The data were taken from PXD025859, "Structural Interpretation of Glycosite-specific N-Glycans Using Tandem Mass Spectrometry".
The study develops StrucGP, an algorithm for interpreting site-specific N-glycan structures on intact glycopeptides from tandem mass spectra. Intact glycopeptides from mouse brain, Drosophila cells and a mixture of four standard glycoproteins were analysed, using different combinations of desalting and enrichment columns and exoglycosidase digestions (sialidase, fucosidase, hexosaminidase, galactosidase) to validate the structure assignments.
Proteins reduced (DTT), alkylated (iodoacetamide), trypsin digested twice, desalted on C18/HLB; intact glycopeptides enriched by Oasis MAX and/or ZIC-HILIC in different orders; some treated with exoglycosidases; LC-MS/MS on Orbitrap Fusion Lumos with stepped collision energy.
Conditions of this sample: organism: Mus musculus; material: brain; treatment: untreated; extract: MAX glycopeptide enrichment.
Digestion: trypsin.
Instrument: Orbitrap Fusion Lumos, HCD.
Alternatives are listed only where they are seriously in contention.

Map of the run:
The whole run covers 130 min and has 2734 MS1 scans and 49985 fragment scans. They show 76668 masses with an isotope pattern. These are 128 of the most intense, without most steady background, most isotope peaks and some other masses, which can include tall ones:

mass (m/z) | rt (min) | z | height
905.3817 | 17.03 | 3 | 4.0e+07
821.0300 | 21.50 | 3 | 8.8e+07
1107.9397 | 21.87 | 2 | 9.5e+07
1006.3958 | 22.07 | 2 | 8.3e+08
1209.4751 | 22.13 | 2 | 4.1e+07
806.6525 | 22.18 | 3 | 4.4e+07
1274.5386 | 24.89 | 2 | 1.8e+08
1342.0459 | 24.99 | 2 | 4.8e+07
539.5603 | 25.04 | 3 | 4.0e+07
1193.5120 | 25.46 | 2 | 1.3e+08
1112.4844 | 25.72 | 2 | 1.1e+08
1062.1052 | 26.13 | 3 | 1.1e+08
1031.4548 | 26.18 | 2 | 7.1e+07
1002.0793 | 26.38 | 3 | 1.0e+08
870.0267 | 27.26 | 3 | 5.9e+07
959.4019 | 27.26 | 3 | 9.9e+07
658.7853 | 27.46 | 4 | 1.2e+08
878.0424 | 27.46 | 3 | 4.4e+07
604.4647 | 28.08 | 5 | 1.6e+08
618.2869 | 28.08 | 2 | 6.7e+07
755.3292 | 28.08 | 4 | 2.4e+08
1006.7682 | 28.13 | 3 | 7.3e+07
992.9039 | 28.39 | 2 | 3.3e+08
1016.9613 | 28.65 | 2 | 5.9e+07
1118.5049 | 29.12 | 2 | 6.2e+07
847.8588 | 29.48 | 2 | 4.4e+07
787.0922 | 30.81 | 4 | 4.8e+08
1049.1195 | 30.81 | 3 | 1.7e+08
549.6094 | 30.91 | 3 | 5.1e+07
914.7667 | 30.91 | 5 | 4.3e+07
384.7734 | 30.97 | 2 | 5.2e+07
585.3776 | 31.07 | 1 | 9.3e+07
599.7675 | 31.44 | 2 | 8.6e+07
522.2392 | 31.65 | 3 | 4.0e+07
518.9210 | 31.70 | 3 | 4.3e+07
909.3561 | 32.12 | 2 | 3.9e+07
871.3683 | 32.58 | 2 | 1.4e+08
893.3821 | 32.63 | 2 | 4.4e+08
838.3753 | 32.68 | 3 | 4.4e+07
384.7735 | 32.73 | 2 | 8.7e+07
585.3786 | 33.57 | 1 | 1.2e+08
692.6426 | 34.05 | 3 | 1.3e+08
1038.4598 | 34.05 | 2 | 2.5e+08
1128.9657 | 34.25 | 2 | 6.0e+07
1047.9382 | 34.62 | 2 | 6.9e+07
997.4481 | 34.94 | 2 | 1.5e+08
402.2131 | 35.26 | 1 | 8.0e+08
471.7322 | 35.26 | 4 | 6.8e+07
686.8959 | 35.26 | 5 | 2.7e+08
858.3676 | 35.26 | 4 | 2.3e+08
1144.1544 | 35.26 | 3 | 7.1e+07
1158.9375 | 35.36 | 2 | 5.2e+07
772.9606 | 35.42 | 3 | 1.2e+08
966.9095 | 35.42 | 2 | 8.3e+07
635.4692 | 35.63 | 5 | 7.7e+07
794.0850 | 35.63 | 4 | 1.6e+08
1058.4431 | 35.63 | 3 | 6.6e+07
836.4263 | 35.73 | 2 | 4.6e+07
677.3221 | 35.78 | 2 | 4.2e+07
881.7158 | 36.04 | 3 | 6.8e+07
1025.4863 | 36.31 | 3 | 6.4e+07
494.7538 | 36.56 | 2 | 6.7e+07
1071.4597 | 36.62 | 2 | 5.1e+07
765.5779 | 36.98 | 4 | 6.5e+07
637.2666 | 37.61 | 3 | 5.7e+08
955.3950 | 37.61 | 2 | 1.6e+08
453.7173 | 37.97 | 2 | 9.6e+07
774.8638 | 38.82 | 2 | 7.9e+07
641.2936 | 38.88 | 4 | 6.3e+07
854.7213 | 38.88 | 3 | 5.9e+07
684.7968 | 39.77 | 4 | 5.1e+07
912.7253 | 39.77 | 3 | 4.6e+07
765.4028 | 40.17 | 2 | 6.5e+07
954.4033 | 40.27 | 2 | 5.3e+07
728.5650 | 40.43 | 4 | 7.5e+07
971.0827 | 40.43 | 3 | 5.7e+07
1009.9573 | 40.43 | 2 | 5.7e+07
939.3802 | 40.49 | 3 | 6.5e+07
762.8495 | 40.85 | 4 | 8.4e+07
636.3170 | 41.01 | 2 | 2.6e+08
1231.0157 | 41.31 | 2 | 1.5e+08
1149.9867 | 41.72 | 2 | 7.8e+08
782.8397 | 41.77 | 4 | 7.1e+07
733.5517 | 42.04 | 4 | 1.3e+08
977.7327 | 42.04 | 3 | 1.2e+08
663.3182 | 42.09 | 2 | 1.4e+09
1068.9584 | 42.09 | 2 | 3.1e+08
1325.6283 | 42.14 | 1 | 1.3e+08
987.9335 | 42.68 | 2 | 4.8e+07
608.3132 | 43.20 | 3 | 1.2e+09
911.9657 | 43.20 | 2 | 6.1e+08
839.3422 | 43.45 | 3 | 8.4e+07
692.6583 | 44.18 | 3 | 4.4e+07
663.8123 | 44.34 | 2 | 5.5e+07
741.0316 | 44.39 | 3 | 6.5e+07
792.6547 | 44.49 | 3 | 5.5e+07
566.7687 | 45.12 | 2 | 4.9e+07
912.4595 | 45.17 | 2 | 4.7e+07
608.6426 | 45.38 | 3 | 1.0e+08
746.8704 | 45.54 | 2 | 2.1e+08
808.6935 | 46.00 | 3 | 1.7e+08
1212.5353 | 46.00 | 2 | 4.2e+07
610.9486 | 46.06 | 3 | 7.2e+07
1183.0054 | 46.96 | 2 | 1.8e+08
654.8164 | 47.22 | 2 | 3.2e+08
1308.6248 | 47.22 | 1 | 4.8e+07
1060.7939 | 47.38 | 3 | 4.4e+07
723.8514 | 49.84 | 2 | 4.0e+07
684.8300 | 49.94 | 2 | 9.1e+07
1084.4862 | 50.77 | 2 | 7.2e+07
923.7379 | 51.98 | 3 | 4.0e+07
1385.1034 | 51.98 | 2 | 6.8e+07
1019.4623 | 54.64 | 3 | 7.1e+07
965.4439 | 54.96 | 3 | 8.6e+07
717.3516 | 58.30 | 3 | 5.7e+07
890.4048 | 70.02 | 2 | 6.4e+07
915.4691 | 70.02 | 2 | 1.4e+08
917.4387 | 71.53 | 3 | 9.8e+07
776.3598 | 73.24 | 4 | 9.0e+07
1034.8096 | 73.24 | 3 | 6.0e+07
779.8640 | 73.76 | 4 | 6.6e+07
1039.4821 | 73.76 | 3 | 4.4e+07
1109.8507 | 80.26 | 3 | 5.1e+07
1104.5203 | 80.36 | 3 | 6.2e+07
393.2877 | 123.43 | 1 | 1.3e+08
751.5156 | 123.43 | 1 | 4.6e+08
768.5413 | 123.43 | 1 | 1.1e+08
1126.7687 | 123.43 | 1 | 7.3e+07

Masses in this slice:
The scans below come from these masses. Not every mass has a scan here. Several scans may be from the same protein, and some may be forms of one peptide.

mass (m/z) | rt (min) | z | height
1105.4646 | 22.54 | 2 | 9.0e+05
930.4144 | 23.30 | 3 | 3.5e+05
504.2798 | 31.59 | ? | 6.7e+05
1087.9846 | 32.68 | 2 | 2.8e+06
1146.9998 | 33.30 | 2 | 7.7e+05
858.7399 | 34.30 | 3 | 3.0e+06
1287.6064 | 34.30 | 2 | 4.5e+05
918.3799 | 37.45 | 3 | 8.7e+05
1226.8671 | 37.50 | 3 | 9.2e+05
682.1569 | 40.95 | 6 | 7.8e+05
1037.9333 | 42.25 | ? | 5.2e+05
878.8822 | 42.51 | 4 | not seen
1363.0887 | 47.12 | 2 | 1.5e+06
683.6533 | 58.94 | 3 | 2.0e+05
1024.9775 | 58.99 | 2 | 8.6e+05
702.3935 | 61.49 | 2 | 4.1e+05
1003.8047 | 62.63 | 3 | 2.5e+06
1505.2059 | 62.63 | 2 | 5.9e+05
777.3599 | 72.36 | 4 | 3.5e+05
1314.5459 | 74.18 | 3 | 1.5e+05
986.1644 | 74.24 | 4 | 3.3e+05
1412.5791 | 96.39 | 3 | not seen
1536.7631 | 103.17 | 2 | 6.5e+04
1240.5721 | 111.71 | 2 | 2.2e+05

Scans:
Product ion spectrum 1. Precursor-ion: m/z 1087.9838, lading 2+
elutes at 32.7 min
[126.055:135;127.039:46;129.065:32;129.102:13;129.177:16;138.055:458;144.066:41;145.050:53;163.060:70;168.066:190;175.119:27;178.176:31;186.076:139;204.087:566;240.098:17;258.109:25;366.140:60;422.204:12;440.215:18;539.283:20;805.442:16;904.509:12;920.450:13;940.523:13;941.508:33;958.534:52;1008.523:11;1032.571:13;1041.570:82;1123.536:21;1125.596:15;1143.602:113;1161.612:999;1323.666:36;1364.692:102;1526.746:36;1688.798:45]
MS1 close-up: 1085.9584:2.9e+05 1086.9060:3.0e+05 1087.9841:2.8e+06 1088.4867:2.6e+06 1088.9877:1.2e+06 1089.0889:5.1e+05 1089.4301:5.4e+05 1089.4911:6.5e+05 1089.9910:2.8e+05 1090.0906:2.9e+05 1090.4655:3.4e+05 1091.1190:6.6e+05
Ions assigned: 138.055 (oxonium HexNAc fragment); 144.066 (oxonium HexNAc fragment); 168.066 (oxonium HexNAc-2H2O); 175.119 (y1); 186.076 (oxonium HexNAc-H2O); 204.087 (oxonium HexNAc); 240.098 (b2-H2O); 258.109 (b2); 366.140 (oxonium HexHexNAc); 440.215 (b4-H2O); 539.283 (b5-H2O); 958.534 (Y0); 1161.612 (Y1); 1364.692 (Y2); 1526.746 (Y3); 1688.798 (Y4)
Best match: EQVTVIN(HexNAc2Hex5)R (good)
From: Interleukin-6 receptor subunit beta (Il6st, Q00560)

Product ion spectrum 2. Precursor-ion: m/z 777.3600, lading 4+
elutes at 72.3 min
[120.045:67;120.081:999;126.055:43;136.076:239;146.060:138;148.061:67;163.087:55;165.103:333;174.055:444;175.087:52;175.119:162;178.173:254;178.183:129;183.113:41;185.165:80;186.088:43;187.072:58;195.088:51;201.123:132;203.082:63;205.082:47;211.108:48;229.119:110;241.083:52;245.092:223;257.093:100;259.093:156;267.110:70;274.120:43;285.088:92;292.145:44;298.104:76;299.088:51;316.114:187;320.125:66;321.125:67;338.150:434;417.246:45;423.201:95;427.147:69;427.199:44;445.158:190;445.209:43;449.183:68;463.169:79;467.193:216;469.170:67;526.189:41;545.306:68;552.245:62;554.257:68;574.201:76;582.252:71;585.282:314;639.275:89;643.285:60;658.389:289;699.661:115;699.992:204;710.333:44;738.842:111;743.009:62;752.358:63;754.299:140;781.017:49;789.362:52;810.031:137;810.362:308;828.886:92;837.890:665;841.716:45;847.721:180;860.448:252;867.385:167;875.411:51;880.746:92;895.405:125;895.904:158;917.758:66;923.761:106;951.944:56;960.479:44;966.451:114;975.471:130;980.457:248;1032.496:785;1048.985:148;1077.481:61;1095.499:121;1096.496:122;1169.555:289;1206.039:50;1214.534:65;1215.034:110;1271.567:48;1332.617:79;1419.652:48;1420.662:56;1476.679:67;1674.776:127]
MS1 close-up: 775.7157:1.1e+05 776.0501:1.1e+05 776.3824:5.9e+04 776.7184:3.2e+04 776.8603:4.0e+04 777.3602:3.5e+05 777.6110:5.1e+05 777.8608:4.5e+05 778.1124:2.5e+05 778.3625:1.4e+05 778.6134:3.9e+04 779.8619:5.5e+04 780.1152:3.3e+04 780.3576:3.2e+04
Ions assigned: -
Best match: unidentified
A peptide near this m/z would explain some peaks: FWEVISDEHGIDPTGSYHGDSDLQLER, charge 4, m/z 776.36; its peaks: 175.119 (y1); 417.246 (y3); 545.306 (y4); 658.389 (y5); 860.448 (y7); 975.471 (y8); 1032.496 (y9); 1169.555 (y10); 1332.617 (y11); 1419.652 (y12); 1476.679 (y13); 1674.776 (y15)

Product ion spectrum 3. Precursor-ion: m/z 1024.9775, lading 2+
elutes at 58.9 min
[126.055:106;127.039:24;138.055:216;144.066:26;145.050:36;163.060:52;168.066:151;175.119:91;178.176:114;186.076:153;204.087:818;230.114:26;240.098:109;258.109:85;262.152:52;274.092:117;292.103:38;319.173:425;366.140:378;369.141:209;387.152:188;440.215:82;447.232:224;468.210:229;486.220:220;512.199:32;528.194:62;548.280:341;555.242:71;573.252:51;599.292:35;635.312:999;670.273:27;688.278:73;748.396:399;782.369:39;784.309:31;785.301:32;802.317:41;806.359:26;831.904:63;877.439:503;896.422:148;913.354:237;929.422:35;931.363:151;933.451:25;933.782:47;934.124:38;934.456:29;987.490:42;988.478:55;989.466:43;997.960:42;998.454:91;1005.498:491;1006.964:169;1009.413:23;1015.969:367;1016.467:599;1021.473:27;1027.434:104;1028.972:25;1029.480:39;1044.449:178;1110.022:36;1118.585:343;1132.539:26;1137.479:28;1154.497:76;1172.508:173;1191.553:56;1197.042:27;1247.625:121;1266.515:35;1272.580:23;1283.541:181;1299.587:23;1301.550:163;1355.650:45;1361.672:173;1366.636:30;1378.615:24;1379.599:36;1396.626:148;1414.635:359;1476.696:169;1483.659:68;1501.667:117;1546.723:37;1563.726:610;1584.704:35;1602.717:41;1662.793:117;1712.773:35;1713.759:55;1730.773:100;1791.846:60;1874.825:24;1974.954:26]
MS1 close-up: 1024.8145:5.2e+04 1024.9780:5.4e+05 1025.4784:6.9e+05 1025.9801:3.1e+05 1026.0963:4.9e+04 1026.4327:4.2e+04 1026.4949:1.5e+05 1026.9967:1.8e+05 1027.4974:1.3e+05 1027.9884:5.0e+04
Ions assigned: 175.119 (y1); 230.114 (a2); 240.098 (b2-H2O); 258.109 (b2); 262.152 (y2); 319.173 (y3); 369.141 (b3-H2O); 387.152 (b3); 447.232 (y4); 468.210 (b4-H2O); 486.220 (b4); 548.280 (y5); 555.242 (b5-H2O); 573.252 (b5); 635.312 (y6); 670.273 (b6-H2O); 688.278 (b6); 748.396 (y7); 782.369 (y14²⁺); 784.309 (b7-H2O); 785.301 (b7-NH3); 802.317 (b7); 831.904 (y15²⁺); 877.439 (y8); 896.422 (y16²⁺); 913.354 (b8-H2O); 931.363 (b8); 987.490 (y9-H2O); 988.478 (y9-NH3); 1005.498 (y9); 1015.969 (prec-H2O²⁺); 1016.467 (prec-NH3²⁺); 1044.449 (b9); 1118.585 (y10); 1154.497 (b10-H2O); 1172.508 (b10); 1247.625 (y11); 1283.541 (b11-H2O); 1301.550 (b11); 1361.672 (y12); 1396.626 (b12-H2O); 1414.635 (b12); 1476.696 (y13); 1483.659 (b13-H2O); 1501.667 (b13); 1563.726 (y14); 1584.704 (b14-H2O); 1602.717 (b14); 1662.793 (y15); 1712.773 (b15-H2O); 1713.759 (b15-NH3); 1730.773 (b15); 1791.846 (y16); 1874.825 (b17)
Best match: EQEVSDNELQELSTQGSR (firm)
From: Clusterin (Clu, Q06890)

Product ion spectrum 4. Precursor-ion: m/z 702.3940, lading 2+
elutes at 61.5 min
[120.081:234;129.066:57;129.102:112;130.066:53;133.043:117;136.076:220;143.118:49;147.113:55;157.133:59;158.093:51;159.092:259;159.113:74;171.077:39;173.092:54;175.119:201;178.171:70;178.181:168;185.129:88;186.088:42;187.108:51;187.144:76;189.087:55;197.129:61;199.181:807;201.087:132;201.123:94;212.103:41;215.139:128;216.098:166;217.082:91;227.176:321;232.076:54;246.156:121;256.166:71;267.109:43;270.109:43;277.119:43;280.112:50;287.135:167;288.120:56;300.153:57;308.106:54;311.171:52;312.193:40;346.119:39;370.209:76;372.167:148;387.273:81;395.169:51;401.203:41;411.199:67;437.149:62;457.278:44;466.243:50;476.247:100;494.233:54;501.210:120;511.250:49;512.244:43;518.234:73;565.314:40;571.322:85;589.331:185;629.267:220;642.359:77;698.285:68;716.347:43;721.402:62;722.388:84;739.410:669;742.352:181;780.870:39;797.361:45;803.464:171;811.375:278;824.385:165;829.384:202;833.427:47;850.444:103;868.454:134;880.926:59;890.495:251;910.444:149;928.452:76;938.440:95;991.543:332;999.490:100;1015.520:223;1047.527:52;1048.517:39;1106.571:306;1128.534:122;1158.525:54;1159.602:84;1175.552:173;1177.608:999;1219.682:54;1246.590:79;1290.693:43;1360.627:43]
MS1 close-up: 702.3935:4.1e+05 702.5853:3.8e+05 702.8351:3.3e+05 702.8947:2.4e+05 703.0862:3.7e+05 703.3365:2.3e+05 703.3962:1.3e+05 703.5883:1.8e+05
Ions assigned: 158.093 (y1-NH3); 175.119 (y1); 199.181 (a2); 227.176 (b2); 246.156 (y2); 270.109 (internal-ADT-H2O); 288.120 (internal-ADT); 300.153 (internal-IAD); 401.203 (internal-IADT); 476.247 (y4); 571.322 (y5-H2O); 589.331 (y5); 803.464 (y7); 890.495 (y8); 991.543 (y9); 1106.571 (y10); 1159.602 (y11-H2O); 1177.608 (y11); 1290.693 (y12)
Best match: LIADTSTIITEAR (firm)
From: Microtubule cross-linking factor 3 (Mtcl3, Q6NZL0)

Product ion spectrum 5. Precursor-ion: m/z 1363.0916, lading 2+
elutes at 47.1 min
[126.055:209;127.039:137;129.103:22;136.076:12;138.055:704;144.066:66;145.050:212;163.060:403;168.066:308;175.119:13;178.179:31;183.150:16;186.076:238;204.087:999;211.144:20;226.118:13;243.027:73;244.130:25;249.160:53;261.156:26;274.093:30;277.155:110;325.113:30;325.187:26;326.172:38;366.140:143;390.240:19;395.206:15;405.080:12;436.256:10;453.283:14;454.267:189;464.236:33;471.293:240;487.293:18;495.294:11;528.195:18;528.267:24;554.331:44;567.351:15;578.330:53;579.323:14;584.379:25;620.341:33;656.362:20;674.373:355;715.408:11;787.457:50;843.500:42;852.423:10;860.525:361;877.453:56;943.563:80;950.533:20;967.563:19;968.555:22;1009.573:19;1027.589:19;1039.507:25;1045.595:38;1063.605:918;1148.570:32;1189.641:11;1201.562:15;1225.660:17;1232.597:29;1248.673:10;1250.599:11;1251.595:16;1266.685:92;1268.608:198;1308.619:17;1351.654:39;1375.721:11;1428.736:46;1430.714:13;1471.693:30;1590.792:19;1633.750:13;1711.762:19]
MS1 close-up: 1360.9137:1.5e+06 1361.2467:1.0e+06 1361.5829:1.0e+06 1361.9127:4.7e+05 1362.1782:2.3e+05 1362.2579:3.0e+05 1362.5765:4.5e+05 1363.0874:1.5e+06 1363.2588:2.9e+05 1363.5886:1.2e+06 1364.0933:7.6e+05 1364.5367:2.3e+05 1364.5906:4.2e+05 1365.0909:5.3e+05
Ions assigned: 129.103 (y1-H2O); 136.076 (imm Y); 138.055 (oxonium HexNAc fragment); 144.066 (oxonium HexNAc fragment); 168.066 (oxonium HexNAc-2H2O); 183.150 (internal-IP-CO); 186.076 (oxonium HexNAc-H2O); 204.087 (oxonium HexNAc); 211.144 (internal-IP); 244.130 (y2-NH3); 249.160 (a2); 261.156 (y2); 277.155 (b2); 325.187 (internal-PLN); 366.140 (oxonium HexHexNAc); 390.240 (b3); 453.283 (y4-H2O); 454.267 (y4-NH3); 471.293 (y4); 487.293 (b4); 528.195 (oxonium Hex2HexNAc); 567.351 (y5-NH3); 584.379 (y5); 860.525 (Y0); 1063.605 (Y1); 1266.685 (Y2); 1428.736 (Y3); 1590.792 (Y4)
Best match: IYIPLN(HexNAc2Hex9)K (good)
From: Nicastrin (Ncstn, P57716)

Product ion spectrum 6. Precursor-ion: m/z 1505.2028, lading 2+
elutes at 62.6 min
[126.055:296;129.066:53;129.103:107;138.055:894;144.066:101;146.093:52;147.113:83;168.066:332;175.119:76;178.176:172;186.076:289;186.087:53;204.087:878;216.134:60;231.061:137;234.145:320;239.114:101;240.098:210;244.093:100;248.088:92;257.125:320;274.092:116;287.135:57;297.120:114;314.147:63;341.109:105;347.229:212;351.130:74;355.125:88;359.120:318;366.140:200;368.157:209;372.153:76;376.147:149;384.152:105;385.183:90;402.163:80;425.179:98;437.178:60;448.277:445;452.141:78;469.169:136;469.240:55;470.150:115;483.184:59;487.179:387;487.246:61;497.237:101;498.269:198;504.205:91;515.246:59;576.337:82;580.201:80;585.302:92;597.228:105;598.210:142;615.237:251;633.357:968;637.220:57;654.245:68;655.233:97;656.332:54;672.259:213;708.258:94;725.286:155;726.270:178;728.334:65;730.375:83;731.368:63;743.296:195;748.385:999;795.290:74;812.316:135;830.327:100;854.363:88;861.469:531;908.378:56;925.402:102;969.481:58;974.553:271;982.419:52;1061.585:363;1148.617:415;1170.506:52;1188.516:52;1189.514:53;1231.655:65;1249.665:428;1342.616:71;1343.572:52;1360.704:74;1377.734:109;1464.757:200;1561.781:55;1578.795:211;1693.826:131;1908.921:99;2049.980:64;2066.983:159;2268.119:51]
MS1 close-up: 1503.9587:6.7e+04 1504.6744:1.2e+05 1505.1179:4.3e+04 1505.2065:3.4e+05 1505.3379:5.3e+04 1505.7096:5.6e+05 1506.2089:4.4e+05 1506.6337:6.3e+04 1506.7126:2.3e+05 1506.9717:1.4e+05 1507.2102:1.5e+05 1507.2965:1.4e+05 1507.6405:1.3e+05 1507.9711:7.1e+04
Ions assigned: 129.066 (internal-GA); 129.103 (y1-H2O); 147.113 (y1); 186.087 (internal-QG); 216.134 (y2-H2O); 231.061 (b2); 234.145 (y2); 244.093 (internal-DQ); 257.125 (internal-QQ); 287.135 (internal-GQT); 314.147 (internal-QQG); 341.109 (b3-H2O); 347.229 (y3); 359.120 (b3); 372.153 (internal-DQQ); 385.183 (internal-QQQ); 402.163 (internal-DGQT); 448.277 (y4); 469.169 (b4-H2O); 470.150 (b4-NH3); 487.179 (b4); 576.337 (y5); 597.228 (b5-H2O); 598.210 (b5-NH3); 615.237 (b5); 633.357 (y6); 654.245 (b6-H2O); 655.233 (b6-NH3); 672.259 (b6); 725.286 (b7-H2O); 726.270 (b7-NH3); 730.375 (y7-H2O); 743.296 (b7); 748.385 (y7); 812.316 (b8-H2O); 830.327 (b8); 861.469 (y8); 925.402 (b9-H2O); 974.553 (y9); 982.419 (b10-H2O); 1061.585 (y10); 1148.617 (y11); 1170.506 (b12-H2O); 1188.516 (b12); 1189.514 (b12 13C); 1231.655 (y12-H2O); 1249.665 (y12); 1360.704 (y13-NH3); 1377.734 (y13); 1464.757 (y14); 1561.781 (y15-NH3); 1578.795 (y15); 1693.826 (y16); 1908.921 (y18); 2066.983 (y20)
Best match: DDQQQGASLGTSQDNSQTSSLIDGQTLSK (firm)
From: Long-chain-fatty-acid--CoA ligase ACSBG1 (Acsbg1, Q99PU5)

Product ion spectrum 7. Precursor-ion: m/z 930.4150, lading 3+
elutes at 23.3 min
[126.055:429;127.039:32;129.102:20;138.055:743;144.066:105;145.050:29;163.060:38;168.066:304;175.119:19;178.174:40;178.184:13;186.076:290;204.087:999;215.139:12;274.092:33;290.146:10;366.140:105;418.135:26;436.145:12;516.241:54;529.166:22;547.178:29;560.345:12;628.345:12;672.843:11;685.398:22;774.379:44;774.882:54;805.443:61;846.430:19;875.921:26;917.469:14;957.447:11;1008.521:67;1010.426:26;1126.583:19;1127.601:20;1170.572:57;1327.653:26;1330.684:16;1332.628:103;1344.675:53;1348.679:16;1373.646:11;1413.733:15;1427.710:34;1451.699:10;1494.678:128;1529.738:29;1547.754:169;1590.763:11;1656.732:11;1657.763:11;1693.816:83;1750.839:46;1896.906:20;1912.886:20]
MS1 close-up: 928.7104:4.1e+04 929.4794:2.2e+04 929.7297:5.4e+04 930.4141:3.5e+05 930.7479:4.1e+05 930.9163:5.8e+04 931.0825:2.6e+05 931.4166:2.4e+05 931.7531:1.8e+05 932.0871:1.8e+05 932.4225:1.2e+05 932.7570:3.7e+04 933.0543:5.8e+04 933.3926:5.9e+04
Ions assigned: 138.055 (oxonium HexNAc fragment); 144.066 (oxonium HexNAc fragment); 168.066 (oxonium HexNAc-2H2O); 175.119 (y1); 186.076 (oxonium HexNAc-H2O); 204.087 (oxonium HexNAc); 215.139 (a2); 290.146 (y2); 366.140 (oxonium HexHexNAc); 516.241 (y4); 672.843 (Y0²⁺); 774.379 (Y1²⁺); 774.882 (Y1²⁺ 13C); 846.430 (y7); 875.921 (Y2²⁺); 917.469 (y8); 1170.572 (b11); 1344.675 (Y0); 1547.754 (Y1); 1693.816 (Y1+Fuc); 1750.839 (Y2); 1896.906 (Y2+Fuc); 1912.886 (Y3)
Best match: EIANATTKPEDR carrying about 1445 Da of N-glycan of unsettled composition (good)
From: Neprilysin (Mme, Q61391)

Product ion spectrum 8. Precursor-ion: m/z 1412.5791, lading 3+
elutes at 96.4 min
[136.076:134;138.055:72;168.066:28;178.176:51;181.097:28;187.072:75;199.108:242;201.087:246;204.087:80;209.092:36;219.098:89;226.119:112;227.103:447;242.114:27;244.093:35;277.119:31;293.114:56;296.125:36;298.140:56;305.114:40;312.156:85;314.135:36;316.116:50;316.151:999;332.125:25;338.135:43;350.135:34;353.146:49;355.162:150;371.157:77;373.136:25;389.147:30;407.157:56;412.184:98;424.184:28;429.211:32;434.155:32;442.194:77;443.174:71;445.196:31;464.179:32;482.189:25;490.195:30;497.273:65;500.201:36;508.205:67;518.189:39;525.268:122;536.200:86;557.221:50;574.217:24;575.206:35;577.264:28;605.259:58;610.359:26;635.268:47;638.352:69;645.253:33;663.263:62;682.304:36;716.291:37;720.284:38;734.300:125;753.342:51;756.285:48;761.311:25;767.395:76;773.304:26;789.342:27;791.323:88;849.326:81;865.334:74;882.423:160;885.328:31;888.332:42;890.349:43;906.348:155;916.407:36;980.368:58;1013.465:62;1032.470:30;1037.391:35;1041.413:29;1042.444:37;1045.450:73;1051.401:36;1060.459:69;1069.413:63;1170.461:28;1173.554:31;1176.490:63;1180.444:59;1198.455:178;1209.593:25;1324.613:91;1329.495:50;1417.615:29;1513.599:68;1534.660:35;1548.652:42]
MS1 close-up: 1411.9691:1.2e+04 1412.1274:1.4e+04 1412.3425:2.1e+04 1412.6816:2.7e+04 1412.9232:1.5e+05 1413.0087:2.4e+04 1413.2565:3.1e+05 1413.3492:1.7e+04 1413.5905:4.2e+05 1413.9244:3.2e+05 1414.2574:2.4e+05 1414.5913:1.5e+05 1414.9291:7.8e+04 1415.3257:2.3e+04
Ions assigned: 136.076 (imm Y); 187.072 (b2); 201.087 (y2-H2O); 219.098 (y2); 296.125 (internal-PSE-H2O); 298.140 (y3-H2O); 312.156 (internal-PVD); 314.135 (internal-PSE); 316.116 (b3); 316.151 (y3); 332.125 (internal-M(ox)PS); 350.135 (internal-EGY); 373.136 (b4); 407.157 (internal-YQD); 445.196 (y4); 464.179 (internal-GYQD); 500.201 (internal-PSEEG); 536.200 (internal-QDYE); 663.263 (internal-PSEEGY); 1513.599 (y13)
Best match: GEEGASQEGILEDMPVDPDNEAYEM(ox)PSEEGYQDYEPEA (tentative); alternatively GEEGASQEGILEDM(ox)PVDPDNEAYEMPSEEGYQDYEPEA (speculative)
The fragments leave the site open.
From: Alpha-synuclein (SNCA, Q3T0G8, Bos taurus), if the peptide is right

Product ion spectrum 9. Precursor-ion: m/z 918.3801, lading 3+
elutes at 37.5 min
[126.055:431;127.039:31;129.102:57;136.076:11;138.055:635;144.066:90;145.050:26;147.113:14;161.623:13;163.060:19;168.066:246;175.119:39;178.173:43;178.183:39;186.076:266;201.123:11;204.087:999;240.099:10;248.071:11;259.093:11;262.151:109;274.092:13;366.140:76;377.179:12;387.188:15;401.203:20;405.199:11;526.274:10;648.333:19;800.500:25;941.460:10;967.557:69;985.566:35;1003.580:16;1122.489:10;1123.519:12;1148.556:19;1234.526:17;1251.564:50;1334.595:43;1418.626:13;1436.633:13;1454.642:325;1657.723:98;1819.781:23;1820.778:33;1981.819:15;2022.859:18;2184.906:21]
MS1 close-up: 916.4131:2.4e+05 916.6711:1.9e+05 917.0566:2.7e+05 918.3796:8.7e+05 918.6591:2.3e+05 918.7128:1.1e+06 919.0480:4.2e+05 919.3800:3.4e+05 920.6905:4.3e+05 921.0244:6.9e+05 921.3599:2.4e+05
Ions assigned: 138.055 (oxonium HexNAc fragment); 144.066 (oxonium HexNAc fragment); 168.066 (oxonium HexNAc-2H2O); 175.119 (y1); 186.076 (oxonium HexNAc-H2O); 204.087 (oxonium HexNAc); 248.071 (b2); 262.151 (y2); 366.140 (oxonium HexHexNAc); 377.179 (y3); 387.188 (internal-SAID); 401.203 (internal-ESAI); 648.333 (y6); 1251.564 (Y0); 1454.642 (Y1); 1657.723 (Y2); 1819.781 (Y3); 1820.778 (Y3 13C); 1981.819 (Y4)
Best match: SC(cam)IN(HexNAc5Hex3)ESAIDSR (good)
From: Neprilysin (Mme, Q61391)

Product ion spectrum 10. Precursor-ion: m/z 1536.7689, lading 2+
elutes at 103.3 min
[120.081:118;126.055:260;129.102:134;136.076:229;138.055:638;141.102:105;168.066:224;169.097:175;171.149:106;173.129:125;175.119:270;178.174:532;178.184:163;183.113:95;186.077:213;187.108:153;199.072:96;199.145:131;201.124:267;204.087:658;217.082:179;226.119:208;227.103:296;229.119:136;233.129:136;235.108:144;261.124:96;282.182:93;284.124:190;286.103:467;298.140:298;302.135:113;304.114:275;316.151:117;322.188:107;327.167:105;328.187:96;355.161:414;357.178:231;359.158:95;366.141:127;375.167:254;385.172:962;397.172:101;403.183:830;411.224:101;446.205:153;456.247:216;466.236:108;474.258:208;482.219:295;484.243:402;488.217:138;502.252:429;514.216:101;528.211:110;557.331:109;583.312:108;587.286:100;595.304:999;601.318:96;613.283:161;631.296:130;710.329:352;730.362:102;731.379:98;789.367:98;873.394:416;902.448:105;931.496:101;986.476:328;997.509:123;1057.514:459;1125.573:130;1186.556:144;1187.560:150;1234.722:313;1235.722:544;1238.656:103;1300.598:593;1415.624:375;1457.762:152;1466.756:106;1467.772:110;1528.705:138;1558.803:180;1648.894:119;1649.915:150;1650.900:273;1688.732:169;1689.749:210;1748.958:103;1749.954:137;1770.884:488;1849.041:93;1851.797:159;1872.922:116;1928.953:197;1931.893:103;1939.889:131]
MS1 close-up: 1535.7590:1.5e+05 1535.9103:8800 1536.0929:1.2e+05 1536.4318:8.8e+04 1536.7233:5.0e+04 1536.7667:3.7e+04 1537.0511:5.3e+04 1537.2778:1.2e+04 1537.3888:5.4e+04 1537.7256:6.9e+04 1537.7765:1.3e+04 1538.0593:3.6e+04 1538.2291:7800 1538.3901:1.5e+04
Ions assigned: 175.119 (y1); 488.217 (b5); 587.286 (b6); 731.379 (y7); 789.367 (b8); 902.448 (b9); 931.496 (y9); 1457.762 (y14); 1558.803 (y15); 1770.884 (y17); 1928.953 (y19)
Best match: MGVEAVMALLEGTPDTPAC(cam)VVSLSGNQAVR (good)
From: ATP-dependent 6-phosphofructokinase, muscle type (Pfkm, P47857)
Likely interfering peptide: VSDTVVEPYNATLSIHQLVENTDETYC(cam)IDNEALYDIC(cam)FR, charge 3, m/z 1536.38; its peaks: 187.108 (b2); 302.135 (b3); 322.188 (y2); 403.183 (b4); 482.219 (y3); 502.252 (b5); 595.304 (y4); 601.318 (b6); 710.329 (y5); 730.362 (b7); 873.394 (y6); 986.476 (y7); 1057.514 (y8); 1186.556 (y9); 1300.598 (y10); 1415.624 (y11); 1528.705 (y12); 1851.797 (y14)

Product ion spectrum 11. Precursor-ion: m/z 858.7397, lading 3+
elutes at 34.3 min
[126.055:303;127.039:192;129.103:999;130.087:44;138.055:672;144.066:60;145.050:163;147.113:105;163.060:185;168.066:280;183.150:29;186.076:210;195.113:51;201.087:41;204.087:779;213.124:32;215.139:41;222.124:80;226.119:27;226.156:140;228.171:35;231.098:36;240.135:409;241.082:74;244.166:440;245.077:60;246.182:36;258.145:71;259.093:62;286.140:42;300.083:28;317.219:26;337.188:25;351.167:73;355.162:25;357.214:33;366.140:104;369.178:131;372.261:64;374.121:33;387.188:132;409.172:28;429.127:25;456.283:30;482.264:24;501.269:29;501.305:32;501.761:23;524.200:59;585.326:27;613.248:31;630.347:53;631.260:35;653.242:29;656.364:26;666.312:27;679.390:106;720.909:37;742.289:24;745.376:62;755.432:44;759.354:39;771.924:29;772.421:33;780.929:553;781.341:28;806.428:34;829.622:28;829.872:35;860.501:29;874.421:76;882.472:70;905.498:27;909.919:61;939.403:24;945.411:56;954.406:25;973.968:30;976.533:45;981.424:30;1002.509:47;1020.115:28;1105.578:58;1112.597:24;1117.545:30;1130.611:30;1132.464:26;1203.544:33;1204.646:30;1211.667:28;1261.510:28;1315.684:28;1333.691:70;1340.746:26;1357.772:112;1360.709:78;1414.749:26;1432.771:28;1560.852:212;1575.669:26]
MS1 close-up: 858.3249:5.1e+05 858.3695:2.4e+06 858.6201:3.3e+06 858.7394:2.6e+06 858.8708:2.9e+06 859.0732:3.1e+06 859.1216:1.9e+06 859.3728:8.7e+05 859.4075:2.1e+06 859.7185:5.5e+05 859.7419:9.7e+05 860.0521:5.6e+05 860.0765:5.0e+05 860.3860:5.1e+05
Ions assigned: 129.103 (y1-H2O); 130.087 (y1-NH3); 138.055 (oxonium HexNAc fragment); 144.066 (oxonium HexNAc fragment); 147.113 (y1); 168.066 (oxonium HexNAc-2H2O); 186.076 (oxonium HexNAc-H2O); 204.087 (oxonium HexNAc); 228.171 (b2); 246.182 (y2); 317.219 (y3); 357.214 (b3); 366.140 (oxonium HexHexNAc); 456.283 (b4); 585.326 (b5); 656.364 (b6); 679.390 (Y0²⁺); 755.432 (b7); 780.929 (Y1²⁺); 882.472 (Y2²⁺); 1112.597 (b11); 1130.611 (y11); 1211.667 (b12); 1357.772 (Y0); 1560.852 (Y1)
Best match: KVEVEAVN(HexNAc2Hex5)ATAVK (good)
From: Receptor-type tyrosine-protein phosphatase delta (Ptprd, Q64487)

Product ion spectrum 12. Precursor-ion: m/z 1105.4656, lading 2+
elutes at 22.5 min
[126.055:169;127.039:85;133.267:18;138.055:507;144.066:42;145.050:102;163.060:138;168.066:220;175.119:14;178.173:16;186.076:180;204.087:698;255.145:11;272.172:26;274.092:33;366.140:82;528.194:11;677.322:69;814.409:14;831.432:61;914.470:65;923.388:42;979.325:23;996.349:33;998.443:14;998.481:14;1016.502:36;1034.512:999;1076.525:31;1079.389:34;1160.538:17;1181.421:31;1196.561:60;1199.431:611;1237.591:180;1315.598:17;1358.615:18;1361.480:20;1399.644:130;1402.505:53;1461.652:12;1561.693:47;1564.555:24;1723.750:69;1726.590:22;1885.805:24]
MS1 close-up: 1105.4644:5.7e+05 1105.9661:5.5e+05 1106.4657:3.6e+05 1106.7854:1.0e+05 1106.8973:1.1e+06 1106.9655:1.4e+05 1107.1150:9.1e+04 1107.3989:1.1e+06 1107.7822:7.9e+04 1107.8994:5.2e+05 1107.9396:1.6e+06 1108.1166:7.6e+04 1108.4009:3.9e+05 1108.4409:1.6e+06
Ions assigned: 138.055 (oxonium HexNAc fragment); 144.066 (oxonium HexNAc fragment); 168.066 (oxonium HexNAc-2H2O); 175.119 (y1); 186.076 (oxonium HexNAc-H2O); 204.087 (oxonium HexNAc); 255.145 (y2-NH3); 272.172 (y2); 366.140 (oxonium HexHexNAc); 528.194 (oxonium Hex2HexNAc); 831.432 (Y0); 1034.512 (Y1); 1237.591 (Y2); 1399.644 (Y3); 1561.693 (Y4); 1723.750 (Y5)
Best match: GSNTSLPR, glycosylated (about 1378 Da of glycan, composition uncertain) (good)
From: Receptor-type tyrosine-protein phosphatase O (Ptpro, E9Q612)

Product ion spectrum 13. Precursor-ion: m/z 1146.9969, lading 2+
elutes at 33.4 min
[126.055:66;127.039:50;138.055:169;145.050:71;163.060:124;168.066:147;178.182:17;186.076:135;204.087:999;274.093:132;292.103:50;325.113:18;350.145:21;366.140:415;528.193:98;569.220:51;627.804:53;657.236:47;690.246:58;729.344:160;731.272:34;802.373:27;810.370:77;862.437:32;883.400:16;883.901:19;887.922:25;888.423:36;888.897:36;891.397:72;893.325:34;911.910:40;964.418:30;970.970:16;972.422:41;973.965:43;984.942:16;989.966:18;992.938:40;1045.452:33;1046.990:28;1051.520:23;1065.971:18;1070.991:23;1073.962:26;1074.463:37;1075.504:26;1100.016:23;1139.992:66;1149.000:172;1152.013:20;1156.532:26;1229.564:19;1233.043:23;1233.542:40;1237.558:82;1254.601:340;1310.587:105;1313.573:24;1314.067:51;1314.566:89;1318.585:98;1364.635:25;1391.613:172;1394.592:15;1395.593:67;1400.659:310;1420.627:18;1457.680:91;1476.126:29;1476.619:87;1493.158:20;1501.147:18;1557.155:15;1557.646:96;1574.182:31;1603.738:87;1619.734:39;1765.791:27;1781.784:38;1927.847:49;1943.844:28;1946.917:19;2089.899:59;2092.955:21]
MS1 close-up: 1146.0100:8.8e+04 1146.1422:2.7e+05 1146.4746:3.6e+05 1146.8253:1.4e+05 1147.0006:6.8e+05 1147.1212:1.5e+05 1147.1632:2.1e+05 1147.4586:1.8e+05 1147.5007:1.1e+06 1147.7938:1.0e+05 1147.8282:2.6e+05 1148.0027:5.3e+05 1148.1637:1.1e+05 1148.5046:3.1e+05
Ions assigned: -
Best match: no reliable match

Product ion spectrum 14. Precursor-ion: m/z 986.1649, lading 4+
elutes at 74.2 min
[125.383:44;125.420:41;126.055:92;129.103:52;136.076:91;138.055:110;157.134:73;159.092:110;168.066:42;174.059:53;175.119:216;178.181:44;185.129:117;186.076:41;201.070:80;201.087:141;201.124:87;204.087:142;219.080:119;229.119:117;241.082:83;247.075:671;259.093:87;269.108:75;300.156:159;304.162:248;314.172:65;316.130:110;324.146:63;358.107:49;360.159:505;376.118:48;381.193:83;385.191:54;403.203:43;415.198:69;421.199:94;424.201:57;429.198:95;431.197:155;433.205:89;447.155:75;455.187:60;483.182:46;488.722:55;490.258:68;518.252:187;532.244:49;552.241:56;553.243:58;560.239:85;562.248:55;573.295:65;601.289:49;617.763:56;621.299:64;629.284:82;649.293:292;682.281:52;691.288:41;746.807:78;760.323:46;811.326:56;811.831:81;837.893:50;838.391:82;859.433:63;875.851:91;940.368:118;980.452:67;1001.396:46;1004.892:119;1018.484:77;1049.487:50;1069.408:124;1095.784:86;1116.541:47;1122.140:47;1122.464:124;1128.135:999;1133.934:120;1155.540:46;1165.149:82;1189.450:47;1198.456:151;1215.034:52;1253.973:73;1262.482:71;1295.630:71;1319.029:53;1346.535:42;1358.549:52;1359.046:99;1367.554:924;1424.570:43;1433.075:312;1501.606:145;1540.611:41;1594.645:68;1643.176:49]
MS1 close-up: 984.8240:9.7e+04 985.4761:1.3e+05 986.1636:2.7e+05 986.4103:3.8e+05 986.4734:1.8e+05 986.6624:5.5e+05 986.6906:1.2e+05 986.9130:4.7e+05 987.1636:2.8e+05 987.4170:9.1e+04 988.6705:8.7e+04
Ions assigned: 157.134 (internal-LA-CO); 159.092 (imm W); 175.119 (y1); 185.129 (internal-LA); 201.087 (internal-AE); 201.124 (internal-DL-CO); 219.080 (a2); 229.119 (internal-DL); 241.082 (internal-EE-H2O); 247.075 (b2); 259.093 (internal-EE); 269.108 (internal-HM); 300.156 (internal-DLA); 304.162 (y2); 314.172 (internal-LAE); 324.146 (internal-WH); 360.159 (b3); 381.193 (internal-PPW); 403.203 (a4); 415.198 (y3-H2O); 421.199 (internal-PWH); 424.201 (y6²⁺); 429.198 (internal-DLAE); 431.197 (b4); 433.205 (y3); 455.187 (internal-WHM); 488.722 (y7²⁺); 518.252 (internal-PPWH); 532.244 (a5); 552.241 (internal-PWHM); 553.243 (y8²⁺); 560.239 (b5); 562.248 (y4); 617.763 (y9²⁺); 649.293 (internal-PPWHM); 682.281 (y10²⁺); 691.288 (y5); 746.807 (y11²⁺); 811.326 (y12²⁺); 811.831 (y12²⁺ 13C); 838.391 (b14²⁺); 875.851 (y13²⁺); 940.368 (y14²⁺); 1001.396 (y23³⁺); 1004.892 (y15²⁺); 1069.408 (y16²⁺); 1095.784 (y25³⁺); 1128.135 (y26³⁺); 1133.934 (y17²⁺); 1189.450 (y18-H2O²⁺); 1198.456 (y18²⁺); 1253.973 (y19-NH3²⁺); 1262.482 (y19²⁺); 1319.029 (y20²⁺); 1346.535 (y10-NH3); 1358.549 (y21-H2O²⁺); 1359.046 (y21-NH3²⁺); 1367.554 (y21²⁺); 1424.570 (y22-NH3²⁺); 1433.075 (y22²⁺); 1501.606 (y23²⁺); 1594.645 (y24²⁺); 1643.176 (y25²⁺)
Best match: MDLAEPPWHMPLQEEEEEEEEEEEEREEEER (firm)
From: Podocalyxin-like protein 2 (Podxl2, Q8CAE9)

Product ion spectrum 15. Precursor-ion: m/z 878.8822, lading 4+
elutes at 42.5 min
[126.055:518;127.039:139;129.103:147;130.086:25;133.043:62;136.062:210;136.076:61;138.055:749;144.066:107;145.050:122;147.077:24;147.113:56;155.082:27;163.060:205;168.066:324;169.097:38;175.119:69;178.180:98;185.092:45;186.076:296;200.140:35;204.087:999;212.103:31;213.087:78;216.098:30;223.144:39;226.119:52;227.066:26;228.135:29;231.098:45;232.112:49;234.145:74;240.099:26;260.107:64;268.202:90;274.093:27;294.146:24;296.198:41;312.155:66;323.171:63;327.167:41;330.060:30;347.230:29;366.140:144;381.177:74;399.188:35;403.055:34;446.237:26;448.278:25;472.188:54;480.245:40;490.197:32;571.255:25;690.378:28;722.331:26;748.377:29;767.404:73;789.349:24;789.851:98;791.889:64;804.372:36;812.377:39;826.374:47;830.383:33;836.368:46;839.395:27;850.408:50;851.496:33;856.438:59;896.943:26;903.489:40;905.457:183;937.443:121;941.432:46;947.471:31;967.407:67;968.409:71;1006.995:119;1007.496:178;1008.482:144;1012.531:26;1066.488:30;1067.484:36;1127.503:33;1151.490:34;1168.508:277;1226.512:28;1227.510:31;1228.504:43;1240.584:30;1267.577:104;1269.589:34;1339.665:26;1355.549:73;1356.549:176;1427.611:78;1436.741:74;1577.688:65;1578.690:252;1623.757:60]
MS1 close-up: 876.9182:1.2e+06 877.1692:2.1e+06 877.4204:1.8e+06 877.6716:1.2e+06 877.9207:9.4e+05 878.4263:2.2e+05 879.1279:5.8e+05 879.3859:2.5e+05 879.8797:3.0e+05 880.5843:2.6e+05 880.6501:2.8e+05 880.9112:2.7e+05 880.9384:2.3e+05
Ions assigned: 138.055 (oxonium HexNAc fragment); 144.066 (oxonium HexNAc fragment); 168.066 (oxonium HexNAc-2H2O); 175.119 (y1); 186.076 (oxonium HexNAc-H2O); 200.140 (a2); 204.087 (oxonium HexNAc); 228.135 (b2); 366.140 (oxonium HexHexNAc); 480.245 (y13³⁺); 748.377 (y14²⁺); 791.889 (y15²⁺); 804.372 (y7); 905.457 (Y0²⁺); 941.432 (y8); 1006.995 (Y1²⁺); 1007.496 (Y1²⁺ 13C); 1127.503 (y10); 1240.584 (y11); 1339.665 (y12)
Best match: NISGVVLADHSGSFHNR carrying about 1703 Da of N-glycan of unsettled composition (good)
From: Nicastrin (Ncstn, P57716)

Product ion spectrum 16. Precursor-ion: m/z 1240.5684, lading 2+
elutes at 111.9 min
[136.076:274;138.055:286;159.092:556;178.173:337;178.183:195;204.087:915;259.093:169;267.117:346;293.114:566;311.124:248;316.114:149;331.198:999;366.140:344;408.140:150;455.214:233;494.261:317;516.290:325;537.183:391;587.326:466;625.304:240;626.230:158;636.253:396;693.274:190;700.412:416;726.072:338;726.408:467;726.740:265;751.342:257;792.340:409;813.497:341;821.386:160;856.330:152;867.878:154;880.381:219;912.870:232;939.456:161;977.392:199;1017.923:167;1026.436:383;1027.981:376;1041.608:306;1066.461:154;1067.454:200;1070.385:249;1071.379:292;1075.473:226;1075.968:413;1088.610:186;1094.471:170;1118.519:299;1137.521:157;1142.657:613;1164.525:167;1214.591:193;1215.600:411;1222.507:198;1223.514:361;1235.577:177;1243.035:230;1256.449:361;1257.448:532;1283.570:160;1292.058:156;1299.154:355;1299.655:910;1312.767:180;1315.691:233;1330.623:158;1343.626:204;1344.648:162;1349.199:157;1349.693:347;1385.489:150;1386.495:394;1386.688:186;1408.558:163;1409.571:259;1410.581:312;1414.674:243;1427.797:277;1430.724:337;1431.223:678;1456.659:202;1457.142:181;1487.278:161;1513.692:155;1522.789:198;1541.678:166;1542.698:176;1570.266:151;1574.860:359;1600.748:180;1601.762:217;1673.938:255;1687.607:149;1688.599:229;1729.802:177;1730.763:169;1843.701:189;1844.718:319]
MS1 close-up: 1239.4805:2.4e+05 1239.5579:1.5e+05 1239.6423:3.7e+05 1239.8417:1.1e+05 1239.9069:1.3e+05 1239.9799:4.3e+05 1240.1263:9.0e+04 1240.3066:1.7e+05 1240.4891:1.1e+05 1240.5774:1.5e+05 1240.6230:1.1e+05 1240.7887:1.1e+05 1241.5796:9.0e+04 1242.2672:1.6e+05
Ions assigned: 136.076 (imm Y); 159.092 (imm W); 331.198 (y3); 494.261 (y4); 625.304 (y5); 751.342 (b6); 880.381 (b7); 939.456 (y9); 1027.981 (y18²⁺); 1066.461 (b8); 1137.521 (b9); 1214.591 (y11); 1343.626 (y12); 1414.674 (y13); 1541.678 (b12); 1600.748 (y14); 1601.762 (y14 13C); 1729.802 (y15)
Best match: (pyro)-QWQPDIEWAEQFSGAVMYPSK (firm)
From: NADH dehydrogenase [ubiquinone] iron-sulfur protein 2, mitochondrial (Ndufs2, Q91WD5)

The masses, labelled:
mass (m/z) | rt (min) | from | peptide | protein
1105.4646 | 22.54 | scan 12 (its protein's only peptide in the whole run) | GSNTSLPR plus an N-glycan near 1378 Da; its composition is open | Ptpro (rests on one peptide)
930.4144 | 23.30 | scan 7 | EIANATTKPEDR with an N-glycan of about 1445 Da, composition not settled | Mme
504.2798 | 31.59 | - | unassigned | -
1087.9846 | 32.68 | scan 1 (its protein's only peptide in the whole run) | EQVTVIN(HexNAc2Hex5)R | Il6st (rests on one peptide)
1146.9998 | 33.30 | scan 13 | unassigned | -
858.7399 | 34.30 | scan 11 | KVEVEAVN(HexNAc2Hex5)ATAVK | Ptprd
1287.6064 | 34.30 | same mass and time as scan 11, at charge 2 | KVEVEAVN(HexNAc2Hex5)ATAVK | Ptprd
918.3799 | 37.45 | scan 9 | SC(cam)IN(HexNAc5Hex3)ESAIDSR | Mme
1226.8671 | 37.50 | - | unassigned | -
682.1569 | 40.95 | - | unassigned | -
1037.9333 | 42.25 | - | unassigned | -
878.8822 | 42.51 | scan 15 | NISGVVLADHSGSFHNR carrying about 1703 Da of N-glycan of unsettled composition | Ncstn
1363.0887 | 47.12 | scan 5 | IYIPLN(HexNAc2Hex9)K | Ncstn
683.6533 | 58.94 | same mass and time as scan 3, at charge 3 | EQEVSDNELQELSTQGSR | Clu
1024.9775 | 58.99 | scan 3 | EQEVSDNELQELSTQGSR | Clu
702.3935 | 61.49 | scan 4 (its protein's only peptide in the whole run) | LIADTSTIITEAR | Mtcl3 (rests on one peptide)
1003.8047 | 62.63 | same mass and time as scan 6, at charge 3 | DDQQQGASLGTSQDNSQTSSLIDGQTLSK | Acsbg1
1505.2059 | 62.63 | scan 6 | DDQQQGASLGTSQDNSQTSSLIDGQTLSK | Acsbg1
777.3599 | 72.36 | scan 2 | unassigned | -
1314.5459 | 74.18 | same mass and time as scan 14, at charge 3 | MDLAEPPWHMPLQEEEEEEEEEEEEREEEER | Podxl2
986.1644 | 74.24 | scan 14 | MDLAEPPWHMPLQEEEEEEEEEEEEREEEER | Podxl2
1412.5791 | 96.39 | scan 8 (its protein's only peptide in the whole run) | GEEGASQEGILEDMPVDPDNEAYEM(ox)PSEEGYQDYEPEA (only a guess) | SNCA, if the peptide is right (rests on one peptide)
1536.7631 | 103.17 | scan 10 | MGVEAVMALLEGTPDTPAC(cam)VVSLSGNQAVR | Pfkm
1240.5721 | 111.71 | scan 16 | (pyro)-QWQPDIEWAEQFSGAVMYPSK | Ndufs2

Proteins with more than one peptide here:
- Scans 5 and 15: 2 peptides of Nicastrin (Ncstn, P57716). These scans cover residues 39-45 and 434-450 of its 708 residues.
- Scans 7 and 9: 2 peptides of Neprilysin (Mme, Q61391). These scans cover residues 142-152 and 282-293 of its 750 residues.